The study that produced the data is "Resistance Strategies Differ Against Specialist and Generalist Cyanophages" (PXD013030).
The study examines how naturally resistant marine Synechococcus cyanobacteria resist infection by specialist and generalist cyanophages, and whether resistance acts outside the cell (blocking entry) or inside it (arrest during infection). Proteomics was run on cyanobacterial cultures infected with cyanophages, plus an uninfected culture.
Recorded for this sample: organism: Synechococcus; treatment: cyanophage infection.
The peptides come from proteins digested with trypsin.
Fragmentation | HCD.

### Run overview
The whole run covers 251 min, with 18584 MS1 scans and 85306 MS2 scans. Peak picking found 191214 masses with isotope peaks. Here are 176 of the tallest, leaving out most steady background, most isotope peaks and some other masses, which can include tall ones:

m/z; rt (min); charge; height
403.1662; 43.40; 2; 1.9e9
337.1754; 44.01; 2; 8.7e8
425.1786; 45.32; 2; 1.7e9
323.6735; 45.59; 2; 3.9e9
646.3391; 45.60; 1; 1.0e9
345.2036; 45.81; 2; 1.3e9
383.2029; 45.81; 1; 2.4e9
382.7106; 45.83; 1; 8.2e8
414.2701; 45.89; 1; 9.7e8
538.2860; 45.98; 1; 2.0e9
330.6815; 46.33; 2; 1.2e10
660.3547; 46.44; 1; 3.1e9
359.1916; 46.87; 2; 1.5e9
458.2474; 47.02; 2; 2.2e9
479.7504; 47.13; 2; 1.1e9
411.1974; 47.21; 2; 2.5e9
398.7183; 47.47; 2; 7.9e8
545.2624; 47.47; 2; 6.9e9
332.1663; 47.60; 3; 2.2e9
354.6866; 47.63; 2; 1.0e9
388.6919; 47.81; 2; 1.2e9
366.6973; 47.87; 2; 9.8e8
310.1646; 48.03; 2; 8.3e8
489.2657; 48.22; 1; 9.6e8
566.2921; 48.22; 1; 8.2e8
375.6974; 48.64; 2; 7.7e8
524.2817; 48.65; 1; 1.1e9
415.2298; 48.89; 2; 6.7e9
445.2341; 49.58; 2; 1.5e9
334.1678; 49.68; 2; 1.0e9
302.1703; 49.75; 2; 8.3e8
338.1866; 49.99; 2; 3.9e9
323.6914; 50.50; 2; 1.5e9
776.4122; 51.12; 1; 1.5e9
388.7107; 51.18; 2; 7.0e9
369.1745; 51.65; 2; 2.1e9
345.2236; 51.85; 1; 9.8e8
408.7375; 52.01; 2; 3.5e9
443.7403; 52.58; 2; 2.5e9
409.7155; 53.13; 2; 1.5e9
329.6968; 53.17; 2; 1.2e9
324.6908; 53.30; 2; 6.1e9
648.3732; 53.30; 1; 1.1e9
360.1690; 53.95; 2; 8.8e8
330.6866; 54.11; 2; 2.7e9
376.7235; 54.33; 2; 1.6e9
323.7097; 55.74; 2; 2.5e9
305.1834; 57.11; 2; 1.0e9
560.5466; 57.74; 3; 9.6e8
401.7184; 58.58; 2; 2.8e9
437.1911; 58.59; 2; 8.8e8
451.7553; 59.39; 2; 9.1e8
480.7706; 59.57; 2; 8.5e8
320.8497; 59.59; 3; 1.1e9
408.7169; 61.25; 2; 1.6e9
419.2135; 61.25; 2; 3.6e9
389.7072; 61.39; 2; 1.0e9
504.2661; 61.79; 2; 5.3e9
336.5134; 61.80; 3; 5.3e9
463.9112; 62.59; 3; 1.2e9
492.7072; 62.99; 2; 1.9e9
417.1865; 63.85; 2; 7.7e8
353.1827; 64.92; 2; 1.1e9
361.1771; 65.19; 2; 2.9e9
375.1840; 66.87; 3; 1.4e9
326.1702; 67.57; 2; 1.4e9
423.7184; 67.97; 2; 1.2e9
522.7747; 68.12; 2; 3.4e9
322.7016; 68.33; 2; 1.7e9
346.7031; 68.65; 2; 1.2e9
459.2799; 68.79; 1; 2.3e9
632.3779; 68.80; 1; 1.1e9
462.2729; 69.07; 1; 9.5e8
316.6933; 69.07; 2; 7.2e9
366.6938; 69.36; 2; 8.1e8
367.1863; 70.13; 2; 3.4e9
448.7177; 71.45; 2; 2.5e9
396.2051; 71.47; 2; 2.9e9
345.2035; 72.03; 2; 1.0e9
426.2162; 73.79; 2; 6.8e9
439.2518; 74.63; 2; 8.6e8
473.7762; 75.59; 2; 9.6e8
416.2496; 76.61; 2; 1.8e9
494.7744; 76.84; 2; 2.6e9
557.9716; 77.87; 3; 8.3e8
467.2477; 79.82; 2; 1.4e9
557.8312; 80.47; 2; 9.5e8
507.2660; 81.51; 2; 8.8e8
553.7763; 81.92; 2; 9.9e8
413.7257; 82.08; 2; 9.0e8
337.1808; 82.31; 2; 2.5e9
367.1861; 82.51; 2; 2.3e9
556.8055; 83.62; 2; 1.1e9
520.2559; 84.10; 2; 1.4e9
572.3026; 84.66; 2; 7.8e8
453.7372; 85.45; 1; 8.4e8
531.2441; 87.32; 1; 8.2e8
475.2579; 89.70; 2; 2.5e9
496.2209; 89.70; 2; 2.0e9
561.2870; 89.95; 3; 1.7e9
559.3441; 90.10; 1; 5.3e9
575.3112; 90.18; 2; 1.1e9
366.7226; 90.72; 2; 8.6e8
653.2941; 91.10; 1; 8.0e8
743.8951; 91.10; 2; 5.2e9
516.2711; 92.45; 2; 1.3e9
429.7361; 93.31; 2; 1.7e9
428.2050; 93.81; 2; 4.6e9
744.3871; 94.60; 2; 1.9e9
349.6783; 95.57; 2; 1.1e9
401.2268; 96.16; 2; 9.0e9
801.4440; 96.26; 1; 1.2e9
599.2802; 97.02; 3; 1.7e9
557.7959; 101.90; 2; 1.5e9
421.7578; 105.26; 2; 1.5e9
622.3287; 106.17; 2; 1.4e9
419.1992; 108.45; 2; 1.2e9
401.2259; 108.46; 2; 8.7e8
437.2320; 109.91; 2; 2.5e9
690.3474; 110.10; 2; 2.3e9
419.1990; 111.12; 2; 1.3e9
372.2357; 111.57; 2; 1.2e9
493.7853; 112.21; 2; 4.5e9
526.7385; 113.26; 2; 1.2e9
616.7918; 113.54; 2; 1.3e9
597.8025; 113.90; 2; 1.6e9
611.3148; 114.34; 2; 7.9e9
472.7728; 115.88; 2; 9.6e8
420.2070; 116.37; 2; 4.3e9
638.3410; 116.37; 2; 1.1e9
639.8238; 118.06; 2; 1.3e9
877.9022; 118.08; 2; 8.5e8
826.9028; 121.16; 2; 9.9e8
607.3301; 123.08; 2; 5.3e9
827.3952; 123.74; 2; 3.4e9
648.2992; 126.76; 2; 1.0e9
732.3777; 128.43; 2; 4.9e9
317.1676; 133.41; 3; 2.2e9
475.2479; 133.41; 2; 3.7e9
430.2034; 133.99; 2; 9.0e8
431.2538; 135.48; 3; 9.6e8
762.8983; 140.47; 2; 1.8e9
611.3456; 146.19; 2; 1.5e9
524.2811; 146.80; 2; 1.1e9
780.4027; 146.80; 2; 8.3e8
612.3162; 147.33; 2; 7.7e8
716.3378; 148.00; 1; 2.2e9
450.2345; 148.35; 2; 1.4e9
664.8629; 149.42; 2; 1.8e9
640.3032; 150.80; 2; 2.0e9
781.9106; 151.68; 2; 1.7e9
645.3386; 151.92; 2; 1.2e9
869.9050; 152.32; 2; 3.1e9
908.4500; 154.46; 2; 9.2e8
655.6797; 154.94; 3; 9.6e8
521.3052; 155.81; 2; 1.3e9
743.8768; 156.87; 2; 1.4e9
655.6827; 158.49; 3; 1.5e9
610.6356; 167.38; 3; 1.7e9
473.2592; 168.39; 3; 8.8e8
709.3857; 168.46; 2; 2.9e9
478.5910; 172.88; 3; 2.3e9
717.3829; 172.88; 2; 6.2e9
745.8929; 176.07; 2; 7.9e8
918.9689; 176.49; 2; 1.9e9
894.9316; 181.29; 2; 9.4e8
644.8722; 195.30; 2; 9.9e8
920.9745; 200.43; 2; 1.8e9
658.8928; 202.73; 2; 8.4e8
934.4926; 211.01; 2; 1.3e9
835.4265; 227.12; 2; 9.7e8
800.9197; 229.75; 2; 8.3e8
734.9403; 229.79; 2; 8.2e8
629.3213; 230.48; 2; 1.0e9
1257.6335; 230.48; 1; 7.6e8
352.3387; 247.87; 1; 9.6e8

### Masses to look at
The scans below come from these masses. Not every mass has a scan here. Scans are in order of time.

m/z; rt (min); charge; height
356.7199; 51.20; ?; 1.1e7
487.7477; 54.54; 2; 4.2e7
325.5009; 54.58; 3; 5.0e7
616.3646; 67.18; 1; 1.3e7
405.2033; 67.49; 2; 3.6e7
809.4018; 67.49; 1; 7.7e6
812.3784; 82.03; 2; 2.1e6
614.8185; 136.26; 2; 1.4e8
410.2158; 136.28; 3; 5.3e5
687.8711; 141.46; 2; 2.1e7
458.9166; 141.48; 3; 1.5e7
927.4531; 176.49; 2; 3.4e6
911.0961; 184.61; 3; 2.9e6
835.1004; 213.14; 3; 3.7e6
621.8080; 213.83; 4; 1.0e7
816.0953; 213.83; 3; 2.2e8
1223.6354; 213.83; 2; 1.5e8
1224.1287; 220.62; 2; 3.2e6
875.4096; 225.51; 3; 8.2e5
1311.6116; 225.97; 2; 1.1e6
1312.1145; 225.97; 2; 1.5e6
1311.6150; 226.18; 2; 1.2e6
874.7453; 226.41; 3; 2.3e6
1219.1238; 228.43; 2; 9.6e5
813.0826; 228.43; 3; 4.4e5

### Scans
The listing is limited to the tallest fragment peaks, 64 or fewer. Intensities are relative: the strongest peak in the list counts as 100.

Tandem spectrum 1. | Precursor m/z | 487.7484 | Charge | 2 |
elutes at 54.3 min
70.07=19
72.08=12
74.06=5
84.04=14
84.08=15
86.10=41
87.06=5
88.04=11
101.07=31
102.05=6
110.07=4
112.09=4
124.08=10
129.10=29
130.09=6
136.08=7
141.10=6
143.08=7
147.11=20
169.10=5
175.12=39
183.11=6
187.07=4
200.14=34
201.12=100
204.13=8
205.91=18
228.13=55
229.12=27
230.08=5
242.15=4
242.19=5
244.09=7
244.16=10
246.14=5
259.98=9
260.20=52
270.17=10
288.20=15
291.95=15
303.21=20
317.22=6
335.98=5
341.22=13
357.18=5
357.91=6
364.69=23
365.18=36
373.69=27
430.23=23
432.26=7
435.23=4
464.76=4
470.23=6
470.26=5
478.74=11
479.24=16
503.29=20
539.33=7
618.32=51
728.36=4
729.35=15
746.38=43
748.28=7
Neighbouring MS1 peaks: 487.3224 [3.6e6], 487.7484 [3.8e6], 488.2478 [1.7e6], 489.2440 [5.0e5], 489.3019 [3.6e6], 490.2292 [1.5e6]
Annotated peaks: a_2 (201.12), y_5 (618.32), y_6 (746.38), Imm-L/I (86.10), y_1 (175.12), y_6-NH3(2+) (365.18), Imm-Q (101.07), y_6(2+) (373.69), b_2 (229.12), y_6-H2O(2+) (364.69), y_7(2+) (430.23), y_2 (303.21), y_4 (503.29), prec-NH3(2+) (479.24), y_6-NH3 (729.35), Imm-K-NH3 (84.08), Imm-E-H2O (84.04), a_1 (88.04), internal-QD (244.09), y_3 (432.26), Imm-E (102.05), b_3 (357.18), internal-LQ (242.15), Imm-R-NH3 (112.09), internal-DA (187.07), y_6-H2O (728.36)
ID: DLQDAEKR
Certainty: confident
Alternatives: none found

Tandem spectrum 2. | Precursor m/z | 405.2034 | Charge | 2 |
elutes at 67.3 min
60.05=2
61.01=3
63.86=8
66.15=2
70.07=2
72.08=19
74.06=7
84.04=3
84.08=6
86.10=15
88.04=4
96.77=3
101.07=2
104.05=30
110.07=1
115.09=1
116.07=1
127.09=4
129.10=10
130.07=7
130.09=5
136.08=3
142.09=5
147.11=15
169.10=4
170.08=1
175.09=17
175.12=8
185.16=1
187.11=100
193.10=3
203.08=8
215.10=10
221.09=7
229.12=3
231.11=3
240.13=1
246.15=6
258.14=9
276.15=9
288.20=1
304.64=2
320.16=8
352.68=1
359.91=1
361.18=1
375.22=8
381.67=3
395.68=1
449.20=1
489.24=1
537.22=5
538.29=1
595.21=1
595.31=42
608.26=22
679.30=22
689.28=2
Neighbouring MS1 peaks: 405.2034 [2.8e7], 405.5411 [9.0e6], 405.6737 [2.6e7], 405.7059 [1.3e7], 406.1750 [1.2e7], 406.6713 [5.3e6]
Annotated peaks: a_2 (187.11), y_5 (595.31), Imm-V (72.08), y_1 (147.11), b_2 (215.10), y_1-H2O (129.10), y_2-H2O (258.14), y_2 (276.15), y_3 (375.22), internal-VGY (320.16), internal-GY (221.09), Imm-K-NH3 (84.08), y_1-NH3 (130.09), a_1 (88.04), Imm-E-H2O (84.04), Imm-Y (136.08), internal-GY-CO (193.10), internal-VE (229.12), internal-GYVE (449.20), y_4 (538.29)
ID: DVGYVEK
Certainty: confident
Alternatives: none found

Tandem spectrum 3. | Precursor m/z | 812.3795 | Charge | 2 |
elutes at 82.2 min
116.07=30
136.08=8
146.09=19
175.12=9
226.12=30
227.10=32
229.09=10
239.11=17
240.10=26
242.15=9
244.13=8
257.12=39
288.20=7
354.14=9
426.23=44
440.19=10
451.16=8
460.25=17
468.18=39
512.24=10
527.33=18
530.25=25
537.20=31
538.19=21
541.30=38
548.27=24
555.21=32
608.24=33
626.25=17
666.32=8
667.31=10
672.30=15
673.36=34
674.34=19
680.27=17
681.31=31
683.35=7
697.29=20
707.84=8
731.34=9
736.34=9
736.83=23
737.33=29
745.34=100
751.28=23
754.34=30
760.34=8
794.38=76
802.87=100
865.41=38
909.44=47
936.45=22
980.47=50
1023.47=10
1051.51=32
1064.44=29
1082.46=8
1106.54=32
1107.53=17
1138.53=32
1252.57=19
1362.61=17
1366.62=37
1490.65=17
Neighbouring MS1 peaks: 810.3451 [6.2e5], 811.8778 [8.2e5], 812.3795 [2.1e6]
Annotated peaks: b_15-H2O(2+) (745.34), prec-H2O(2+) (802.87), y_10 (980.47), y_9 (909.44), y_4-H2O (426.23), b_4-NH3 (468.18), b_2 (257.12), y_5 (541.30), y_14 (1366.62), b_5-NH3 (555.21), y_12 (1138.53), y_2-NH3 (227.10), y_11 (1051.51), b_14-H2O(2+) (681.31), b_15(2+) (754.34), y_1 (116.07), y_2-H2O (226.12), b_11-H2O (1064.44), b_2-NH3 (240.10), b_7-NH3 (697.29), y_13 (1252.57), b_2-H2O (239.11), b_14-NH3 (1362.61), b_6-NH3 (626.25), b_15-NH3 (1490.65), internal-NN (229.09), internal-LQ (242.15), b_3-NH3 (354.14), b_11 (1082.46), y_2 (244.13)
ID: QQNNSAAGSSHPSLQP picked at isotope +1
Certainty: confident
Alternatives: none found

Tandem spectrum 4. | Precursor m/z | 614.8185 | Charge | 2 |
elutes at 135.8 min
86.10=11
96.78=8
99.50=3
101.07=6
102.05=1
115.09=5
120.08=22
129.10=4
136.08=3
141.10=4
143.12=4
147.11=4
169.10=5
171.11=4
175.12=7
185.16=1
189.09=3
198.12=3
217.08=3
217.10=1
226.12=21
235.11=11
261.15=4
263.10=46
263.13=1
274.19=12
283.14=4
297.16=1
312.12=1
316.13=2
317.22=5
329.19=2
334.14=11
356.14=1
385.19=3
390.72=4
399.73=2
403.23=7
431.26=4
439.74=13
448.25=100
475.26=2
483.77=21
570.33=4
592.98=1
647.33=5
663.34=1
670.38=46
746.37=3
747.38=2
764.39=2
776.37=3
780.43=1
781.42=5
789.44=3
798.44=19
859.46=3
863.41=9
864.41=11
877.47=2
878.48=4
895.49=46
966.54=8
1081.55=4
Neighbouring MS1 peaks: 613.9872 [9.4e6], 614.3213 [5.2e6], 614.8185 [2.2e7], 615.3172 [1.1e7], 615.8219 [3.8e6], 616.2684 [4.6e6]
Annotated peaks: y_8(2+) (448.25), b_2 (263.10), y_6 (670.38), y_8 (895.49), Imm-F (120.08), y_9(2+) (483.77), internal-PQ (226.12), y_7 (798.44), y_8-NH3(2+) (439.74), y_2 (274.19), Imm-L/I (86.10), a_2 (235.11), b_3 (334.14), y_9 (966.54), y_3 (403.23), y_1 (175.12), Imm-Q (101.07), internal-AP (169.10), y_7-NH3 (781.42), y_7-H2O(2+) (390.72), internal-PQG (283.14), y_8-NH3 (878.48), y_10 (1081.55), internal-AP-CO (141.10), internal-PQ-CO (198.12), y_7(2+) (399.73), b_3-H2O (316.13), y_9-NH3(2+) (475.26), y_7-H2O (780.43), internal-APQ (297.16), Imm-E (102.05)
ID: FDAPQGPIEVR
Certainty: confident
Alternatives: none found

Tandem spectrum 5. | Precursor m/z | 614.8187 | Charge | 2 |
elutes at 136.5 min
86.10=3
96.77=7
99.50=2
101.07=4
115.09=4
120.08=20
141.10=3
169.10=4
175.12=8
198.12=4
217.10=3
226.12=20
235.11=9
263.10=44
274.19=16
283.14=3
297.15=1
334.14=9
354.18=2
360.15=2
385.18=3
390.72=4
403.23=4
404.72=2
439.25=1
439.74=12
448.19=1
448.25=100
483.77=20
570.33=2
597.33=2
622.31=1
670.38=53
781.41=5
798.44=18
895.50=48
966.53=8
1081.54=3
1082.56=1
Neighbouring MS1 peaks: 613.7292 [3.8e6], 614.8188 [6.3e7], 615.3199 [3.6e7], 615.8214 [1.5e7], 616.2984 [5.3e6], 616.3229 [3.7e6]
Same precursor as scan 4. The peaks in common include scan 4's y_2, y_3, y_6, y_7, y_8, y_8(2+), y_9 and y_9(2+).
Annotated peaks: y_8(2+) (448.25), y_6 (670.38), y_8 (895.50), b_2 (263.10), y_9(2+) (483.77), internal-PQ (226.12), Imm-F (120.08), y_7 (798.44), y_2 (274.19), y_8-NH3(2+) (439.74), a_2 (235.11), b_3 (334.14), y_9 (966.53), y_1 (175.12), y_7-NH3 (781.41), Imm-Q (101.07), internal-PQ-CO (198.12), y_3 (403.23), y_7-H2O(2+) (390.72), internal-AP (169.10), internal-PQG (283.14), Imm-L/I (86.10), internal-AP-CO (141.10), internal-APQG (354.18), y_8-H2O(2+) (439.25), internal-APQ (297.15), internal-PQGPIE (622.31)
ID: FDAPQGPIEVR
Certainty: confident
Alternatives: none found

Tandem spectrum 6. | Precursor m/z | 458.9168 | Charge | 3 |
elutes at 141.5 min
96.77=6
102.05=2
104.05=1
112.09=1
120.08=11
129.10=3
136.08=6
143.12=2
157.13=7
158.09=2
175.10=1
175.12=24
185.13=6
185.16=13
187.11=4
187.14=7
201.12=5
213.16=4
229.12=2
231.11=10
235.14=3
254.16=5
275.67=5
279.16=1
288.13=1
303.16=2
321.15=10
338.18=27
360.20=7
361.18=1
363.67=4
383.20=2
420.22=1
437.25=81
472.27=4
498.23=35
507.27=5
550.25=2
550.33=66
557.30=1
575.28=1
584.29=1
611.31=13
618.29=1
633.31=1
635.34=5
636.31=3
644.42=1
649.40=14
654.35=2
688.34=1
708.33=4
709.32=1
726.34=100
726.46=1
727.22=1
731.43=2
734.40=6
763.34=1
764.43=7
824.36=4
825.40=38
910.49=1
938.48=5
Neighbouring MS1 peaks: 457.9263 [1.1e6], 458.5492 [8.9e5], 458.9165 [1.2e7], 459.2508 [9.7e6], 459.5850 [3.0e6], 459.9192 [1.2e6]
Annotated peaks: b_6 (726.34), y_3 (437.25), y_4 (550.33), b_7 (825.40), b_4 (498.23), y_2 (338.18), y_1 (175.12), y_5 (649.40), b_5 (611.31), internal-VI-CO (185.16), y_2-NH3 (321.15), y_6 (764.43), Imm-Y (136.08), b_8 (938.48), y_4(2+) (275.67), internal-DL-CO (201.12), b_2 (254.16), internal-VI (213.16), b_6(2+) (363.67), b_6-H2O (708.33), internal-DL (229.12), y_1-NH3 (158.09), b_3 (383.20), y_3-NH3 (420.22), Imm-R-NH3 (112.09), a_8 (910.49)
ID: RPQ(deam)DLDVIVYR
Certainty: confident
Alternatives: none found

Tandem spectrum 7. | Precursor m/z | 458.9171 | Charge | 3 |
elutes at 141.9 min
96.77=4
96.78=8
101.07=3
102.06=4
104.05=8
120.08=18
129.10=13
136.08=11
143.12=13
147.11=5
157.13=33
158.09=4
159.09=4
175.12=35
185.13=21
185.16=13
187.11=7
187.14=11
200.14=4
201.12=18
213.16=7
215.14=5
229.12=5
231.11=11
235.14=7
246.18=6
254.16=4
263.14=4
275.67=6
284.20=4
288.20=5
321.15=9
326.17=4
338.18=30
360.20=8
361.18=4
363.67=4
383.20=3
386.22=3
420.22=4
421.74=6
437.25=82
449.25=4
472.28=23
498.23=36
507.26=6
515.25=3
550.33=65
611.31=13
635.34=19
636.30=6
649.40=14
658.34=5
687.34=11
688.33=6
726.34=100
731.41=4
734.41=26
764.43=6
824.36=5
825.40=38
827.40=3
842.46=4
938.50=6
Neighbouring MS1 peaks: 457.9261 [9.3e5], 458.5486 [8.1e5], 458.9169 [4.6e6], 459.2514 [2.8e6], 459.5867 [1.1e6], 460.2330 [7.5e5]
Same precursor as scan 6 and at about the same time. Shared peaks include that scan's b_8, y_1, y_2, y_3, y_4, y_4(2+), y_5 and y_6.
Annotated peaks: b_6 (726.34), y_3 (437.25), y_4 (550.33), b_7 (825.40), b_4 (498.23), y_1 (175.12), y_2 (338.18), internal-DL-CO (201.12), y_5 (649.40), internal-VI-CO (185.16), b_5 (611.31), Imm-Y (136.08), y_2-NH3 (321.15), internal-VI (213.16), internal-VY-CO (235.14), y_6 (764.43), y_4(2+) (275.67), b_8 (938.50), internal-DL (229.12), b_2 (254.16), y_1-NH3 (158.09), y_3-NH3 (420.22), internal-VY (263.14), b_6(2+) (363.67), b_3 (383.20)
ID: RPQ(deam)DLDVIVYR
Certainty: confident
Alternatives: none found

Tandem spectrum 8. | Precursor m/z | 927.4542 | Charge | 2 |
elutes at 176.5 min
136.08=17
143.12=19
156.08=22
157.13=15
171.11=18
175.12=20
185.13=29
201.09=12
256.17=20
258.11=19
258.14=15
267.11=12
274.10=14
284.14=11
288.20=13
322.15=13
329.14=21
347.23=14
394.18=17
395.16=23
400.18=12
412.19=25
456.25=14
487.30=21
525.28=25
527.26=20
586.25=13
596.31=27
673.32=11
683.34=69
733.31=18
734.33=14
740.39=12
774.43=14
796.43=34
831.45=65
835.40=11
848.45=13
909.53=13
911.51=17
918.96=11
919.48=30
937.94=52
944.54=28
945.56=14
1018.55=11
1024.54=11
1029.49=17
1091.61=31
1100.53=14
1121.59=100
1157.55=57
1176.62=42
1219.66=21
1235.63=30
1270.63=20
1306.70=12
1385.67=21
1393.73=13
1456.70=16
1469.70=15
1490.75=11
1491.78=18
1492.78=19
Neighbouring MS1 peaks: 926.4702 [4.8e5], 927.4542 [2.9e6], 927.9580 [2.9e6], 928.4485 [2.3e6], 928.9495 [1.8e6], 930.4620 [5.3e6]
Annotated peaks: y_10 (1121.59), y_6 (683.34), y_7 (796.43), y_11 (1235.63), b_2 (185.13), y_5 (596.31), y_4 (525.28), y_3 (412.19), y_3-NH3 (395.16), y_1 (156.08), b_3 (256.17), b_7 (733.31), y_3-H2O (394.18), y_13 (1469.70), a_2 (157.13), y_2-NH3 (267.11), y_2 (284.14), y_9 (1024.54), y_15(2+) (835.40)
ID: ALAESM(ox)NPDLLSAIQQH
Certainty: confident
Alternatives: none found

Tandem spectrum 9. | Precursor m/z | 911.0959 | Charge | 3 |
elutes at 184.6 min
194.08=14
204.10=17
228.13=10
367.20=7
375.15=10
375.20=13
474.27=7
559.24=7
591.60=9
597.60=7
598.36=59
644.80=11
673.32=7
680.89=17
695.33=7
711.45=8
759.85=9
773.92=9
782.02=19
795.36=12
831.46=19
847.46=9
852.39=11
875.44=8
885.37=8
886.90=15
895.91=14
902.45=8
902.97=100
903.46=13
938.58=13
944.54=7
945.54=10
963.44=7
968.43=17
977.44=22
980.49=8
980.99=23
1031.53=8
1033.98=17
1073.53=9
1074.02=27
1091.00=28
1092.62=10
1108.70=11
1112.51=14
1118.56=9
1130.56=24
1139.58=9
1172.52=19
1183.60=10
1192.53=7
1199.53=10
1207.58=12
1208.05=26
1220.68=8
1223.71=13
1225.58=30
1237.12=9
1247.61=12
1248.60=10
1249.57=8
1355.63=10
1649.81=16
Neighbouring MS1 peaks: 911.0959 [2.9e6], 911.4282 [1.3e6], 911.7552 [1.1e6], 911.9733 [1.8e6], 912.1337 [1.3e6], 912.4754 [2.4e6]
Annotated peaks: b_21(2+) (1091.00), b_23(2+) (1208.05), b_19(2+) (977.44), b_22(2+) (1172.52), y_2 (204.10), b_20(2+) (1033.98), b_19-H2O(2+) (968.43), b_18-H2O(2+) (886.90), b_18(2+) (895.91), b_16(2+) (795.36), b_13(2+) (644.80), b_17(2+) (852.39), b_23-NH3(2+) (1199.53), b_15(2+) (759.85), b_14(2+) (695.33)
ID: HIQSNHGLSGDAATEANSYINYAINA
Certainty: probable
Alternatives: none found

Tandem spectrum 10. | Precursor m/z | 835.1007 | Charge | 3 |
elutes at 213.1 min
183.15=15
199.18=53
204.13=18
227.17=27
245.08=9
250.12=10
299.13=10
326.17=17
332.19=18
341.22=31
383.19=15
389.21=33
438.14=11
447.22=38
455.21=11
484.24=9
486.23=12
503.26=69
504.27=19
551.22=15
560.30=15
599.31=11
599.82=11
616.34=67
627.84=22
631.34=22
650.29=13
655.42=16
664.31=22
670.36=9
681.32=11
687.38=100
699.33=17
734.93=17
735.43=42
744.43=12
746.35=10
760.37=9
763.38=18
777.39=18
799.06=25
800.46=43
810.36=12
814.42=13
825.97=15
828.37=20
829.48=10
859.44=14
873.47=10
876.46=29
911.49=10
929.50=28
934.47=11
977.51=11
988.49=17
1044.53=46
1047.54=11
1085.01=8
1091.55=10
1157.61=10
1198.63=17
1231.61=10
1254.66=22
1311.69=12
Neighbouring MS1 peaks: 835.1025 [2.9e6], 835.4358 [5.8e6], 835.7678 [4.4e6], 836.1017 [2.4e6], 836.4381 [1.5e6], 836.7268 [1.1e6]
Annotated peaks: none made
ID: none found

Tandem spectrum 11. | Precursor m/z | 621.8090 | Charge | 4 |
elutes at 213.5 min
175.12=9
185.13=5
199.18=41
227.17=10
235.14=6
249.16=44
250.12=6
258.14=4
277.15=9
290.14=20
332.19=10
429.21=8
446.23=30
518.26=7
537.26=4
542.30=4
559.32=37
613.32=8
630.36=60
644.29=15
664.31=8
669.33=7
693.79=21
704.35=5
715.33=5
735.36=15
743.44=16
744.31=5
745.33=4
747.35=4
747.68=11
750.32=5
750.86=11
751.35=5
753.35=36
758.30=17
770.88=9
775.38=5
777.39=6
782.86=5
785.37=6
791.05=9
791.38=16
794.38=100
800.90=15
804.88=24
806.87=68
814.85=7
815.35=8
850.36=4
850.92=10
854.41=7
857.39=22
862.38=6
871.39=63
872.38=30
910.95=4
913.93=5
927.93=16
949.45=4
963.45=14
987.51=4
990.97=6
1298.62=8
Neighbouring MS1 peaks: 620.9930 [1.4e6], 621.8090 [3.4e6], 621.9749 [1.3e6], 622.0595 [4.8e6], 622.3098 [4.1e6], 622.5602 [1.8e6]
Annotated peaks: y_6 (630.36), a_2 (199.18), y_5 (559.32), y_4 (446.23), y_16(2+) (804.88), y_7 (743.44), b_2 (227.17), y_3 (332.19), b_5 (664.31), y_6-NH3 (613.32), y_4-NH3 (429.21), y_17(2+) (854.41), y_19(2+) (990.97), b_6 (777.39), y_5-NH3 (542.30), y_18(2+) (910.95), y_2-NH3 (258.14)
ID: LINYC(cam)LVTGGTGPLDELAINGQK with a potassium ion in place of a proton (+37.956 Da); the site is not settled
Certainty: possible
Alternatives: none found

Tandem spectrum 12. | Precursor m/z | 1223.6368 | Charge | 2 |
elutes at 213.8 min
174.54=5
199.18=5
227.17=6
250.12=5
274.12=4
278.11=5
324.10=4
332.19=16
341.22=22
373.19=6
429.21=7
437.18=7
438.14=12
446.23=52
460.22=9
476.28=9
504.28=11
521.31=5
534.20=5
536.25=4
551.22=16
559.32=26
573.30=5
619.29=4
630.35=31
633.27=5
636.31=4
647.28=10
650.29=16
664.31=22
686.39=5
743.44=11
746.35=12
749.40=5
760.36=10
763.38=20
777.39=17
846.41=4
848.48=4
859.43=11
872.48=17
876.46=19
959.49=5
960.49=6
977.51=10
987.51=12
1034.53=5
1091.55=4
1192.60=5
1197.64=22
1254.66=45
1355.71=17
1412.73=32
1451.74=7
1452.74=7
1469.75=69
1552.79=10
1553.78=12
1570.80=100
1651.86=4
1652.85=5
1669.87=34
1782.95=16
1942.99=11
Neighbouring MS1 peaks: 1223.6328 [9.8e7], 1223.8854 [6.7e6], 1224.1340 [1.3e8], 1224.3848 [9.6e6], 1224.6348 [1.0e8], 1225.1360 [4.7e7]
Annotated peaks: y_16 (1570.80), y_15 (1469.75), y_4 (446.23), y_12 (1254.66), y_17 (1669.87), y_14 (1412.73), y_6 (630.35), y_5 (559.32), b_5 (664.31), y_11 (1197.64), b_3 (341.22), b_7 (876.46), y_8 (872.48), b_6 (777.39), y_13 (1355.71), internal-INYC(cam) (551.22), y_18 (1782.95), y_3 (332.19), y_16-NH3 (1553.78), y_9 (987.51), internal-NYC(cam) (438.14), y_7 (743.44), y_19 (1942.99), b_7-NH3 (859.43), b_4 (504.28), b_8 (977.51), y_16-H2O (1552.79), b_6-NH3 (760.36), b_5-NH3 (647.28), a_4 (476.28), y_15-NH3 (1452.74), internal-YC(cam)L (437.18), y_4-NH3 (429.21), y_15-H2O (1451.74), b_2 (227.17), internal-C(cam)LV (373.19), b_8-NH3 (960.49), internal-NY-CO (250.12), b_11 (1192.60), a_2 (199.18), y_17-NH3 (1652.85), internal-NY (278.11), a_6 (749.40), b_8-H2O (959.49), b_9 (1034.53), internal-C(cam)L (274.12), a_5 (636.31), y_17-H2O (1651.86), b_10 (1091.55), internal-YC(cam)LV (536.25), internal-YC(cam) (324.10)
ID: LINYC(cam)LVTGGTGPLDELAINGQK
Certainty: confident
Alternatives: none found

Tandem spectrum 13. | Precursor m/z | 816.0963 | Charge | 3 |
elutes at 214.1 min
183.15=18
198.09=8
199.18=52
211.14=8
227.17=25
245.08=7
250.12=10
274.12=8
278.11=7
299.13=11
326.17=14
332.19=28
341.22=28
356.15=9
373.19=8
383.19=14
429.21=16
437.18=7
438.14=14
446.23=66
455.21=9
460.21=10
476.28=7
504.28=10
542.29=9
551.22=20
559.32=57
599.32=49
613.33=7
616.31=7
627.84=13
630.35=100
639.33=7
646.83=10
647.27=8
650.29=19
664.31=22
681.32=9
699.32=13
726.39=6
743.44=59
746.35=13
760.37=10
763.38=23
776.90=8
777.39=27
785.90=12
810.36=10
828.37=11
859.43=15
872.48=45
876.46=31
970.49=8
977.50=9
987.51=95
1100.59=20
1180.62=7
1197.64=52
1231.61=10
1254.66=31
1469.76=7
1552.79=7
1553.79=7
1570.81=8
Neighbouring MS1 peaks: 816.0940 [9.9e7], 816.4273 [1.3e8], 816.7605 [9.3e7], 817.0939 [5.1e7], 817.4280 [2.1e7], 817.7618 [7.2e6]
Same neutral mass as scan 12, at another charge and at about the same time. Recurring here: scan 12's y_6, y_7, y_8, y_9, y_11, y_12, y_15 and y_16.
Annotated peaks: y_6 (630.35), y_9 (987.51), y_4 (446.23), y_7 (743.44), y_5 (559.32), y_11 (1197.64), a_2 (199.18), y_11(2+) (599.32), y_8 (872.48), y_12 (1254.66), b_7 (876.46), y_3 (332.19), b_3 (341.22), b_6 (777.39), b_2 (227.17), b_5 (664.31), internal-INYC(cam) (551.22), y_10 (1100.59), internal-PL-CO (183.15), y_4-NH3 (429.21), b_7-NH3 (859.43), internal-NYC(cam) (438.14), internal-PLD (326.17), internal-GPLD (383.19), y_12(2+) (627.84), y_16(2+) (785.90), b_4 (504.28), b_12-H2O (1231.61), b_6-NH3 (760.37), internal-NY-CO (250.12), internal-PLDE (455.21), b_8 (977.50), y_5-NH3 (542.29), y_9-NH3 (970.49), internal-C(cam)L (274.12), internal-PL (211.14), y_16-H2O(2+) (776.90), y_16 (1570.81), internal-C(cam)LV (373.19), y_6-NH3 (613.33), internal-YC(cam)L (437.18), y_15 (1469.76), y_16-H2O M+1 (1553.79), internal-PLDELA (639.33), internal-DE (245.08), internal-NY (278.11), a_4 (476.28), y_11-NH3 (1180.62), y_16-H2O (1552.79)
ID: LINYC(cam)LVTGGTGPLDELAINGQK
Certainty: probable
Alternatives: none found

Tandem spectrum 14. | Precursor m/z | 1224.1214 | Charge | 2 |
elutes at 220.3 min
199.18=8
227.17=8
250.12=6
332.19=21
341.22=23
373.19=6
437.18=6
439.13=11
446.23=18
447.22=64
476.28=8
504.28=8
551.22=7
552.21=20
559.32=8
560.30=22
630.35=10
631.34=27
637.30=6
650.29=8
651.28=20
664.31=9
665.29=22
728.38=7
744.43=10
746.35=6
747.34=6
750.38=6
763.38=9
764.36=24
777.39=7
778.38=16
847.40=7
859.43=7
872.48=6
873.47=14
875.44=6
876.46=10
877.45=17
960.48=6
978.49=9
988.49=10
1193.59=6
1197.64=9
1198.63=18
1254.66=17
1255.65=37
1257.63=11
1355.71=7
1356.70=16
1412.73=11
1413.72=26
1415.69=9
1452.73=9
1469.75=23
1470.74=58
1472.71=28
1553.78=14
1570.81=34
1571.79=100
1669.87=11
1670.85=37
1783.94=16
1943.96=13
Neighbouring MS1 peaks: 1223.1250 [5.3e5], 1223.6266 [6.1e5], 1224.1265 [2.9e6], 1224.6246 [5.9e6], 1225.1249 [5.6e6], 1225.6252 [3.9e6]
Relative to scan 13, the neutral mass is about 0.96 Da heavier. The peaks in common include that scan's b_2, b_3, b_4, b_5, b_6, b_7 and y_3. Moved by the same mass: scan 13's y_11 to 1198.63, y_12 to 1255.65, y_15 to 1470.74, y_16 to 1571.79.
Annotated peaks: y_16 (1571.79), y_4 (447.22), y_15 (1470.74), y_12 (1255.65), y_17 (1670.85), y_6 (631.34), y_14 (1413.72), b_3 (341.22), y_5 (560.30), y_3 (332.19), y_11 (1198.63), y_13 (1356.70), y_18 (1783.94), y_8 (873.47), y_16-H2O (1553.78), y_19 (1943.96), y_7 (744.43), y_9 (988.49), b_7 (876.46), b_5 (664.31), y_15-H2O (1452.73), b_2 (227.17), b_4 (504.28), a_2 (199.18), a_4 (476.28), internal-INYC(cam) (551.22), b_6 (777.39), b_7-NH3 (859.43), internal-C(cam)LV (373.19), b_8-NH3 (960.48), internal-YC(cam)L (437.18)
ID: LINYC(cam)LVTGGTGPLDELAIN(deam)GQK
Certainty: confident
Alternatives: none found

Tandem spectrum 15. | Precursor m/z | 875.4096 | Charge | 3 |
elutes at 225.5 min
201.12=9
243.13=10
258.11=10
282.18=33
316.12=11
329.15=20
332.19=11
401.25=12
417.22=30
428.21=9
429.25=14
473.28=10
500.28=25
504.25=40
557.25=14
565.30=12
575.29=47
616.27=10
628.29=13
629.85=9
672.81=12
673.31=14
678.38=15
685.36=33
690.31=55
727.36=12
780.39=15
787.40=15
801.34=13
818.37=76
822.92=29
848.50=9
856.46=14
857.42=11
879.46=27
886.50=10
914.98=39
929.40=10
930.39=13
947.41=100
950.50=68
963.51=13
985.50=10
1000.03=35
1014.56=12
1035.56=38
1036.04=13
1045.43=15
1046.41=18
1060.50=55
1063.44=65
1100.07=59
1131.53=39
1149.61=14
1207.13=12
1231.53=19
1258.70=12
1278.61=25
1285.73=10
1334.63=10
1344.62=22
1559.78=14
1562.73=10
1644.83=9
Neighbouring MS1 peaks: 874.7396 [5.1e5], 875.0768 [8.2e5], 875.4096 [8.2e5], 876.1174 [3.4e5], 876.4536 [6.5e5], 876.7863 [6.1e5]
Annotated peaks: y_9 (947.41), y_8 (818.37), b_9 (1063.44), y_10 (1060.50), y_7 (690.31), y_6 (575.29), y_5 (504.25), y_11 (1131.53), internal-PAL (282.18), y_4 (417.22), y_12 (1278.61), internal-PALFA (500.28), b_12 (1344.62), b_11 (1231.53), b_9-NH3 (1046.41), y_15(2+) (780.39), b_9-H2O (1045.43), y_15 (1559.78), y_9-NH3 (930.39), y_8-NH3 (801.34), b_2 (316.12), internal-ALF (332.19), y_9-H2O (929.40), internal-EQ (258.11), internal-IE (243.13), b_14 (1562.73)
ID: WEYQN(deam)GQGVPALFAIEQDASGNAR picked at isotope +2
Certainty: likely
Alternatives: none found

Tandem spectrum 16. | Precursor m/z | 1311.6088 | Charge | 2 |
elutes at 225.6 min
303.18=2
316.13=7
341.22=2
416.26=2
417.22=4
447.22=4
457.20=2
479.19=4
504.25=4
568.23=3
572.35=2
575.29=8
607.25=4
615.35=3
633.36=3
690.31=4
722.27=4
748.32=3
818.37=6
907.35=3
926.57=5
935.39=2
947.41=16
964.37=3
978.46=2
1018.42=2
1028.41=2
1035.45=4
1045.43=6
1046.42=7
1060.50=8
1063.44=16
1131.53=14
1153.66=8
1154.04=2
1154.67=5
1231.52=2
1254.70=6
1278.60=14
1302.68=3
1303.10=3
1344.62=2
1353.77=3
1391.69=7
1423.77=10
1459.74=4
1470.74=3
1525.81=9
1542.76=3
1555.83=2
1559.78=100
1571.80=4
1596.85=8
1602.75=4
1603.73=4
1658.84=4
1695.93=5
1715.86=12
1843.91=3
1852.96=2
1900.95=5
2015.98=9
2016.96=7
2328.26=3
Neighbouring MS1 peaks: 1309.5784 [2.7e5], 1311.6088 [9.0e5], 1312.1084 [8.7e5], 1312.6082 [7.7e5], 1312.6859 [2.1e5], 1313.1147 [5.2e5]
Annotated peaks: y_15 (1559.78), y_9 (947.41), b_9 (1063.44), y_11 (1131.53), y_12 (1278.60), y_17 (1715.86), y_20 (2015.98), y_6 (575.29), y_10 (1060.50), y_13 (1391.69), b_9-NH3 (1046.42), b_2 (316.13), b_9-H2O (1045.43), y_8 (818.37), y_19 (1900.95), a_9 (1035.45), y_5 (504.25), y_7 (690.31), b_3 (479.19), y_16 (1658.84), b_4 (607.25), b_5 (722.27), y_4 (417.22), y_18 (1843.91), prec-NH3(2+) (1303.10), b_7 (907.35), b_8 (964.37), y_15-NH3 (1542.76), y_22(2+) (1154.04), b_12 (1344.62), b_11 (1231.52)
ID: WEYQN(deam)GQGVPALFAIEQDASGNAR
Certainty: confident
Alternatives: none found

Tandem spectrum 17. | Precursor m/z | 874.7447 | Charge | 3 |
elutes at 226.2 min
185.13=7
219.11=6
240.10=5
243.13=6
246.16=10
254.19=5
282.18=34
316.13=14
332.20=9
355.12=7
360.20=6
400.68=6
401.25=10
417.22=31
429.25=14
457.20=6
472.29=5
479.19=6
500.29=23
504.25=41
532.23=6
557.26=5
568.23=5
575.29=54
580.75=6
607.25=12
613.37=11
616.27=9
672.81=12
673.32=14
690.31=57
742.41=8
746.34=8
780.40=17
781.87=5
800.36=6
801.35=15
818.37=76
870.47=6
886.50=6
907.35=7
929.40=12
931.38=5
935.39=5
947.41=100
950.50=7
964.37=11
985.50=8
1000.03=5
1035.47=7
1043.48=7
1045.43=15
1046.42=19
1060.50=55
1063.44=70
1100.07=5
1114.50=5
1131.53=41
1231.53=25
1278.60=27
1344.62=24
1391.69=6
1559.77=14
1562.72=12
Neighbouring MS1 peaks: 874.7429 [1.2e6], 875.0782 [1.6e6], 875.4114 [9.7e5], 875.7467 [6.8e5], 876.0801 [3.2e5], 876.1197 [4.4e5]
The same neutral mass as scan 16, in a different charge state. Shared peaks include that scan's y_7, y_8, y_9, y_10, y_11, y_12, y_13 and y_15.
Annotated peaks: y_9 (947.41), y_8 (818.37), b_9 (1063.44), y_7 (690.31), y_10 (1060.50), y_6 (575.29), y_11 (1131.53), y_5 (504.25), internal-PAL (282.18), y_4 (417.22), y_12 (1278.60), b_11 (1231.53), b_12 (1344.62), internal-PALFA (500.29), b_9-NH3 (1046.42), y_15(2+) (780.40), b_9-H2O (1045.43), y_8-NH3 (801.35), y_15 (1559.77), b_2 (316.13), y_9-H2O (929.40), b_14 (1562.72), b_4 (607.25), b_8 (964.37), internal-PALFAI (613.37), y_2 (246.16), internal-ALF (332.20), b_7 (907.35), y_10-NH3 (1043.48), internal-AL (185.13), y_13 (1391.69), y_3 (360.20), y_8-H2O (800.36), internal-IE (243.13), y_8-H2O(2+) (400.68), internal-FA (219.11), b_3 (479.19), y_11-NH3 (1114.50)
ID: WEYQN(deam)GQGVPALFAIEQDASGNAR
Certainty: probable
Alternatives: WEYQNGQ(deam)GVPALFAIEQDASGNAR - unlikely
The site of the modification is ambiguous.

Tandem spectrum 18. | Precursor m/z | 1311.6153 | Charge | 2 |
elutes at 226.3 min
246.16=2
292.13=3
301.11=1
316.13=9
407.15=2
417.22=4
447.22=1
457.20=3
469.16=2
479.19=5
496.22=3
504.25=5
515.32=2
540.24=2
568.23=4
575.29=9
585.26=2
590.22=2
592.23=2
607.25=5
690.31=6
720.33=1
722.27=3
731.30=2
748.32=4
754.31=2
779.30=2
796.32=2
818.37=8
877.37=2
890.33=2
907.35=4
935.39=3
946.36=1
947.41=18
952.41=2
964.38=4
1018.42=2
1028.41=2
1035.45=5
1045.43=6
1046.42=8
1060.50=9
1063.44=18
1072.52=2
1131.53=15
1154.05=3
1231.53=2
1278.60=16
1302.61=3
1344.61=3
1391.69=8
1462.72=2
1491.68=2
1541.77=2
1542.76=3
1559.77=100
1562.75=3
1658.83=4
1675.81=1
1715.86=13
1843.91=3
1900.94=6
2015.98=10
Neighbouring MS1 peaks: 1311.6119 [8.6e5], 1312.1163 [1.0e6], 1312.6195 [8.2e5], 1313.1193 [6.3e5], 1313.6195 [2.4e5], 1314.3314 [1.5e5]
The same neutral mass as scan 17, at another charge and at about the same time. The peaks in common include scan 17's y_7, y_8, y_9, y_10, y_11, y_12, y_13 and y_15.
Annotated peaks: y_15 (1559.77), y_9 (947.41), b_9 (1063.44), y_12 (1278.60), y_11 (1131.53), y_17 (1715.86), y_20 (2015.98), b_2 (316.13), y_6 (575.29), y_10 (1060.50), b_9-NH3 (1046.42), y_13 (1391.69), y_8 (818.37), b_9-H2O (1045.43), y_19 (1900.94), y_7 (690.31), y_5 (504.25), b_4 (607.25), a_9 (1035.45), b_3 (479.19), y_4 (417.22), y_16 (1658.83), b_7 (907.35), b_8 (964.38), b_5 (722.27), y_18 (1843.91), y_22(2+) (1154.05), prec-H2O(2+) (1302.61), y_15-NH3 (1542.76), b_12 (1344.61), internal-YQ (292.13), b_6 (779.30), y_14 (1462.72), y_21(2+) (1072.52), b_13 (1491.68), b_4-NH3 (590.22), y_2 (246.16), internal-YQN(deam) (407.15), y_15-H2O (1541.77), b_11 (1231.53), b_7-NH3 (890.33), internal-QN(deam)G (301.11), b_15 (1675.81), b_8-H2O (946.36)
ID: WEYQN(deam)GQGVPALFAIEQDASGNAR
Certainty: confident
Alternatives: none found

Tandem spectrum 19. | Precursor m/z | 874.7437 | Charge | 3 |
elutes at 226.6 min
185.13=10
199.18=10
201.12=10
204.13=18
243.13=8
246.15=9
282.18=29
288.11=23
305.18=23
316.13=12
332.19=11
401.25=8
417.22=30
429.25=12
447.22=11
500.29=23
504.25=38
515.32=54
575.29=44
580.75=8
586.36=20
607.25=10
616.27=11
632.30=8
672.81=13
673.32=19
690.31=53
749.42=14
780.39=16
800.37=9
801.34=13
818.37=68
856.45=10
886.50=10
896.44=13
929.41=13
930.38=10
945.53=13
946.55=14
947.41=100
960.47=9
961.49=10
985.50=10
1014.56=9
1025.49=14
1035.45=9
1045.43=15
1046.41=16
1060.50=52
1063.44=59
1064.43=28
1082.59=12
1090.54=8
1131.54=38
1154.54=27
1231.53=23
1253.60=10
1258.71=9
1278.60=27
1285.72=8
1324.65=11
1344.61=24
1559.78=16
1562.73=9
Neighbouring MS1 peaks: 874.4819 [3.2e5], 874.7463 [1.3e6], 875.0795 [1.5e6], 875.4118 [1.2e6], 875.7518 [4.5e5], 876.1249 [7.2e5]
The same precursor as scan 17 and at about the same time. Shared peaks include that scan's y_7, y_8, y_9, y_10, y_11, y_12, y_15 and y_15(2+).
Annotated peaks: y_9 (947.41), y_8 (818.37), b_9 (1063.44), y_7 (690.31), y_10 (1060.50), y_6 (575.29), y_5 (504.25), y_11 (1131.54), y_4 (417.22), internal-PAL (282.18), y_12 (1278.60), b_12 (1344.61), b_11 (1231.53), internal-PALFA (500.29), y_15(2+) (780.39), y_15 (1559.78), b_9-NH3 (1046.41), b_9-H2O (1045.43), y_9-H2O (929.41), y_8-NH3 (801.34), b_2 (316.13), internal-ALF (332.19), y_9-NH3 (930.38), internal-AL (185.13), b_4 (607.25), y_2 (246.15), b_14 (1562.73), y_8-H2O (800.37), a_9 (1035.45), internal-IE (243.13)
ID: WEYQN(deam)GQGVPALFAIEQDASGNAR
Certainty: probable
Alternatives: WEYQNGQ(deam)GVPALFAIEQDASGNAR - unlikely
The site of the modification is ambiguous.

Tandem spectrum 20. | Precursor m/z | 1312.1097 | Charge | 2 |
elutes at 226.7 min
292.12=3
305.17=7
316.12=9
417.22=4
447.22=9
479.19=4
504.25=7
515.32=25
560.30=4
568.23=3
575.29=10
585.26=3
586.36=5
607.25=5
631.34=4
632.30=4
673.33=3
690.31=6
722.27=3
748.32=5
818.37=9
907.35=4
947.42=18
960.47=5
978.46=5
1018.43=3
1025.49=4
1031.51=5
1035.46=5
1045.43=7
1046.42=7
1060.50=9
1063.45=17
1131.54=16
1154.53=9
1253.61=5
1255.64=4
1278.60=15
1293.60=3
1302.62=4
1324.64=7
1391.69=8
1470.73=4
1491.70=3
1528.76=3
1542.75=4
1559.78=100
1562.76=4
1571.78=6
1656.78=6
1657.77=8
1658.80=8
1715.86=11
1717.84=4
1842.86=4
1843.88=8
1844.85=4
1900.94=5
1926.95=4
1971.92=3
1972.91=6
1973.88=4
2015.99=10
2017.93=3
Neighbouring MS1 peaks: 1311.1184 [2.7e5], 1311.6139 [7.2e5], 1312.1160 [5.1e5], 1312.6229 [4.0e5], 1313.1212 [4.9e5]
Annotated peaks: y_15 (1559.78), y_9 (947.42), b_9 (1063.45), y_11 (1131.54), y_12 (1278.60), y_17 (1715.86), y_6 (575.29), y_20 (2015.99), y_10 (1060.50), y_8 (818.37), y_13 (1391.69), b_15-NH3 (1658.80), b_9-NH3 (1046.42), b_9-H2O (1045.43), y_5 (504.25), y_7 (690.31), y_19 (1900.94), b_4 (607.25), prec-H2O(2+) (1302.62), b_3 (479.19), y_15-NH3 (1542.75), b_7 (907.35), y_4 (417.22), b_13 (1491.70), b_5 (722.27)
ID: WEYQN(deam)GQGVPALFAIEQDASGNAR picked at isotope +1
Certainty: probable
Alternatives: none found

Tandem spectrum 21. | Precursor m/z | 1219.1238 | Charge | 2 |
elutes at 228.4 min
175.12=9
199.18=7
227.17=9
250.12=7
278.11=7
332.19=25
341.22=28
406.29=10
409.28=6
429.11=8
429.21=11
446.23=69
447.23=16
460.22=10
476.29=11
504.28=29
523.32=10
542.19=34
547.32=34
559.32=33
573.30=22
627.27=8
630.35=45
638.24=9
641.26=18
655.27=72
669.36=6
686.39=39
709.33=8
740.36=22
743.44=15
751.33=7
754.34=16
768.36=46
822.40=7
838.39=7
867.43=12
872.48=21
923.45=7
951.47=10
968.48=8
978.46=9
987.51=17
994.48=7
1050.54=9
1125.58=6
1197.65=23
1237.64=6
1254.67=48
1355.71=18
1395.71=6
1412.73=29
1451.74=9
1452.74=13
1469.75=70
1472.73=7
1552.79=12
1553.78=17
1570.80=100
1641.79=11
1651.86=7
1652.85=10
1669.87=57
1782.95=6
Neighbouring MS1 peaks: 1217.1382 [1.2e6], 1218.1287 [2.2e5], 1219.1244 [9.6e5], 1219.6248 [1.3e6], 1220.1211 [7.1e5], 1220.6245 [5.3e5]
Against scan 12, this peptide measures about 9.03 Da lighter. The peaks in common include scan 12's y_11, y_12, y_13, y_14, y_15, y_16, y_17 and y_18. Moved by the same mass: that scan's b_5 to 655.27, b_6 to 768.36, b_7 to 867.43, b_8 to 968.48.
Annotated peaks: y_16 (1570.80), b_5 (655.27), y_15 (1469.75), y_4 (446.23), y_17 (1669.87), y_12 (1254.67), b_6 (768.36), y_6 (630.35), internal-INYC(triox) (542.19), y_5 (559.32), b_4 (504.28), y_14 (1412.73), b_3 (341.22), y_3 (332.19), y_11 (1197.65), a_6 (740.36), y_8 (872.48), y_13 (1355.71), y_16-NH3 (1553.78), y_9 (987.51), y_7 (743.44), y_15-NH3 (1452.74), y_16-H2O (1552.79), b_7 (867.43), a_4 (476.29), y_4-NH3 (429.21), y_17-NH3 (1652.85), b_2 (227.17), b_5-NH3 (638.24), y_15-H2O (1451.74), internal-NYC(triox) (429.11), b_8 (968.48), internal-NY (278.11), internal-NY-CO (250.12), a_2 (199.18), y_17-H2O (1651.86), b_6-NH3 (751.33), y_18 (1782.95), y_13-H2O(2+) (669.36), y_12-NH3 (1237.64), y_14-NH3 (1395.71)
ID: LINYC(triox)LVTGGTGPLDELAINGQK
Certainty: probable
Alternatives: none found

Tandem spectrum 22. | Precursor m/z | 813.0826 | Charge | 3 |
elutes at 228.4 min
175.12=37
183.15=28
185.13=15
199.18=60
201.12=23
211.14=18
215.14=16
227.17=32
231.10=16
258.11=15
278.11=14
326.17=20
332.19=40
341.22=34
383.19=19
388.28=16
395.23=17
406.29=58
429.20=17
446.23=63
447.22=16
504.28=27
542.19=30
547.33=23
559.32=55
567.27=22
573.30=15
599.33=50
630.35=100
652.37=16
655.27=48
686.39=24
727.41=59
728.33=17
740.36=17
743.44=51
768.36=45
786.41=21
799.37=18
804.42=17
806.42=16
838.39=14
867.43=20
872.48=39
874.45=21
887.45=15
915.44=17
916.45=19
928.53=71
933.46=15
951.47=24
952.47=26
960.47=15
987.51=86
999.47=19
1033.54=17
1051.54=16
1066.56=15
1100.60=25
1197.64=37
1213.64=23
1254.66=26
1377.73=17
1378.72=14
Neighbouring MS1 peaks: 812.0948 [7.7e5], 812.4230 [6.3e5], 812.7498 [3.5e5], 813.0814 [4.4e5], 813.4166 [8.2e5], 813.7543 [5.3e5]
The same neutral mass as scan 21, at another charge and at about the same time. The peaks in common include scan 21's y_4, y_5, y_6, y_7, y_8, y_9, y_11 and y_12.
Annotated peaks: y_6 (630.35), y_9 (987.51), y_4 (446.23), a_2 (199.18), y_5 (559.32), y_7 (743.44), y_11(2+) (599.33), b_5 (655.27), b_6 (768.36), y_3 (332.19), y_8 (872.48), y_11 (1197.64), b_3 (341.22), b_2 (227.17), internal-INYC(triox) (542.19), internal-PL-CO (183.15), b_4 (504.28), y_12 (1254.66), y_10 (1100.60), internal-VT (201.12), internal-PLD (326.17), internal-GPLD (383.19), internal-PL (211.14), y_4-NH3 (429.20), a_6 (740.36), internal-LA (185.13), internal-NY (278.11)
ID: LINYC(triox)LVTGGTGPLDELAINGQK
Certainty: probable
Alternatives: none found

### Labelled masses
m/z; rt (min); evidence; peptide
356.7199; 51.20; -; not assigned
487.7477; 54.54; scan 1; DLQDAEKR
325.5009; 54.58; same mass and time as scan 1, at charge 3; DLQDAEKR
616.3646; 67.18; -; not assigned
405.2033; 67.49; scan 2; DVGYVEK
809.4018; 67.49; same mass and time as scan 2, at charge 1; DVGYVEK
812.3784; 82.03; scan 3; QQNNSAAGSSHPSLQP picked at isotope +1
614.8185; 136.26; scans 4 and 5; FDAPQGPIEVR
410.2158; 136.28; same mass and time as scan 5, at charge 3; FDAPQGPIEVR
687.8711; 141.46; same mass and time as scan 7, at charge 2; RPQ(deam)DLDVIVYR
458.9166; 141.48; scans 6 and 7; RPQ(deam)DLDVIVYR
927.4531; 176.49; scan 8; ALAESM(ox)NPDLLSAIQQH
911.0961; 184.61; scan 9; HIQSNHGLSGDAATEANSYINYAINA
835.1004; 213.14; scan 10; not assigned
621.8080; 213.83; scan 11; LINYC(cam)LVTGGTGPLDELAINGQK and a potassium ion in place of a proton (+37.956 Da), position not fixed by the fragments (only a guess)
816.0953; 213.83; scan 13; LINYC(cam)LVTGGTGPLDELAINGQK
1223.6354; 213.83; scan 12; LINYC(cam)LVTGGTGPLDELAINGQK
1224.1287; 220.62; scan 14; LINYC(cam)LVTGGTGPLDELAIN(deam)GQK
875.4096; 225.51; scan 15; WEYQN(deam)GQGVPALFAIEQDASGNAR picked at isotope +2 (uncertain)
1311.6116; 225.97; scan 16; WEYQN(deam)GQGVPALFAIEQDASGNAR
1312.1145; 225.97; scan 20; WEYQN(deam)GQGVPALFAIEQDASGNAR picked at isotope +1
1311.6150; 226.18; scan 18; WEYQN(deam)GQGVPALFAIEQDASGNAR
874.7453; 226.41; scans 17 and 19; WEYQN(deam)GQGVPALFAIEQDASGNAR (site uncertain)
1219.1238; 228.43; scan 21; LINYC(triox)LVTGGTGPLDELAINGQK
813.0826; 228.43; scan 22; LINYC(triox)LVTGGTGPLDELAINGQK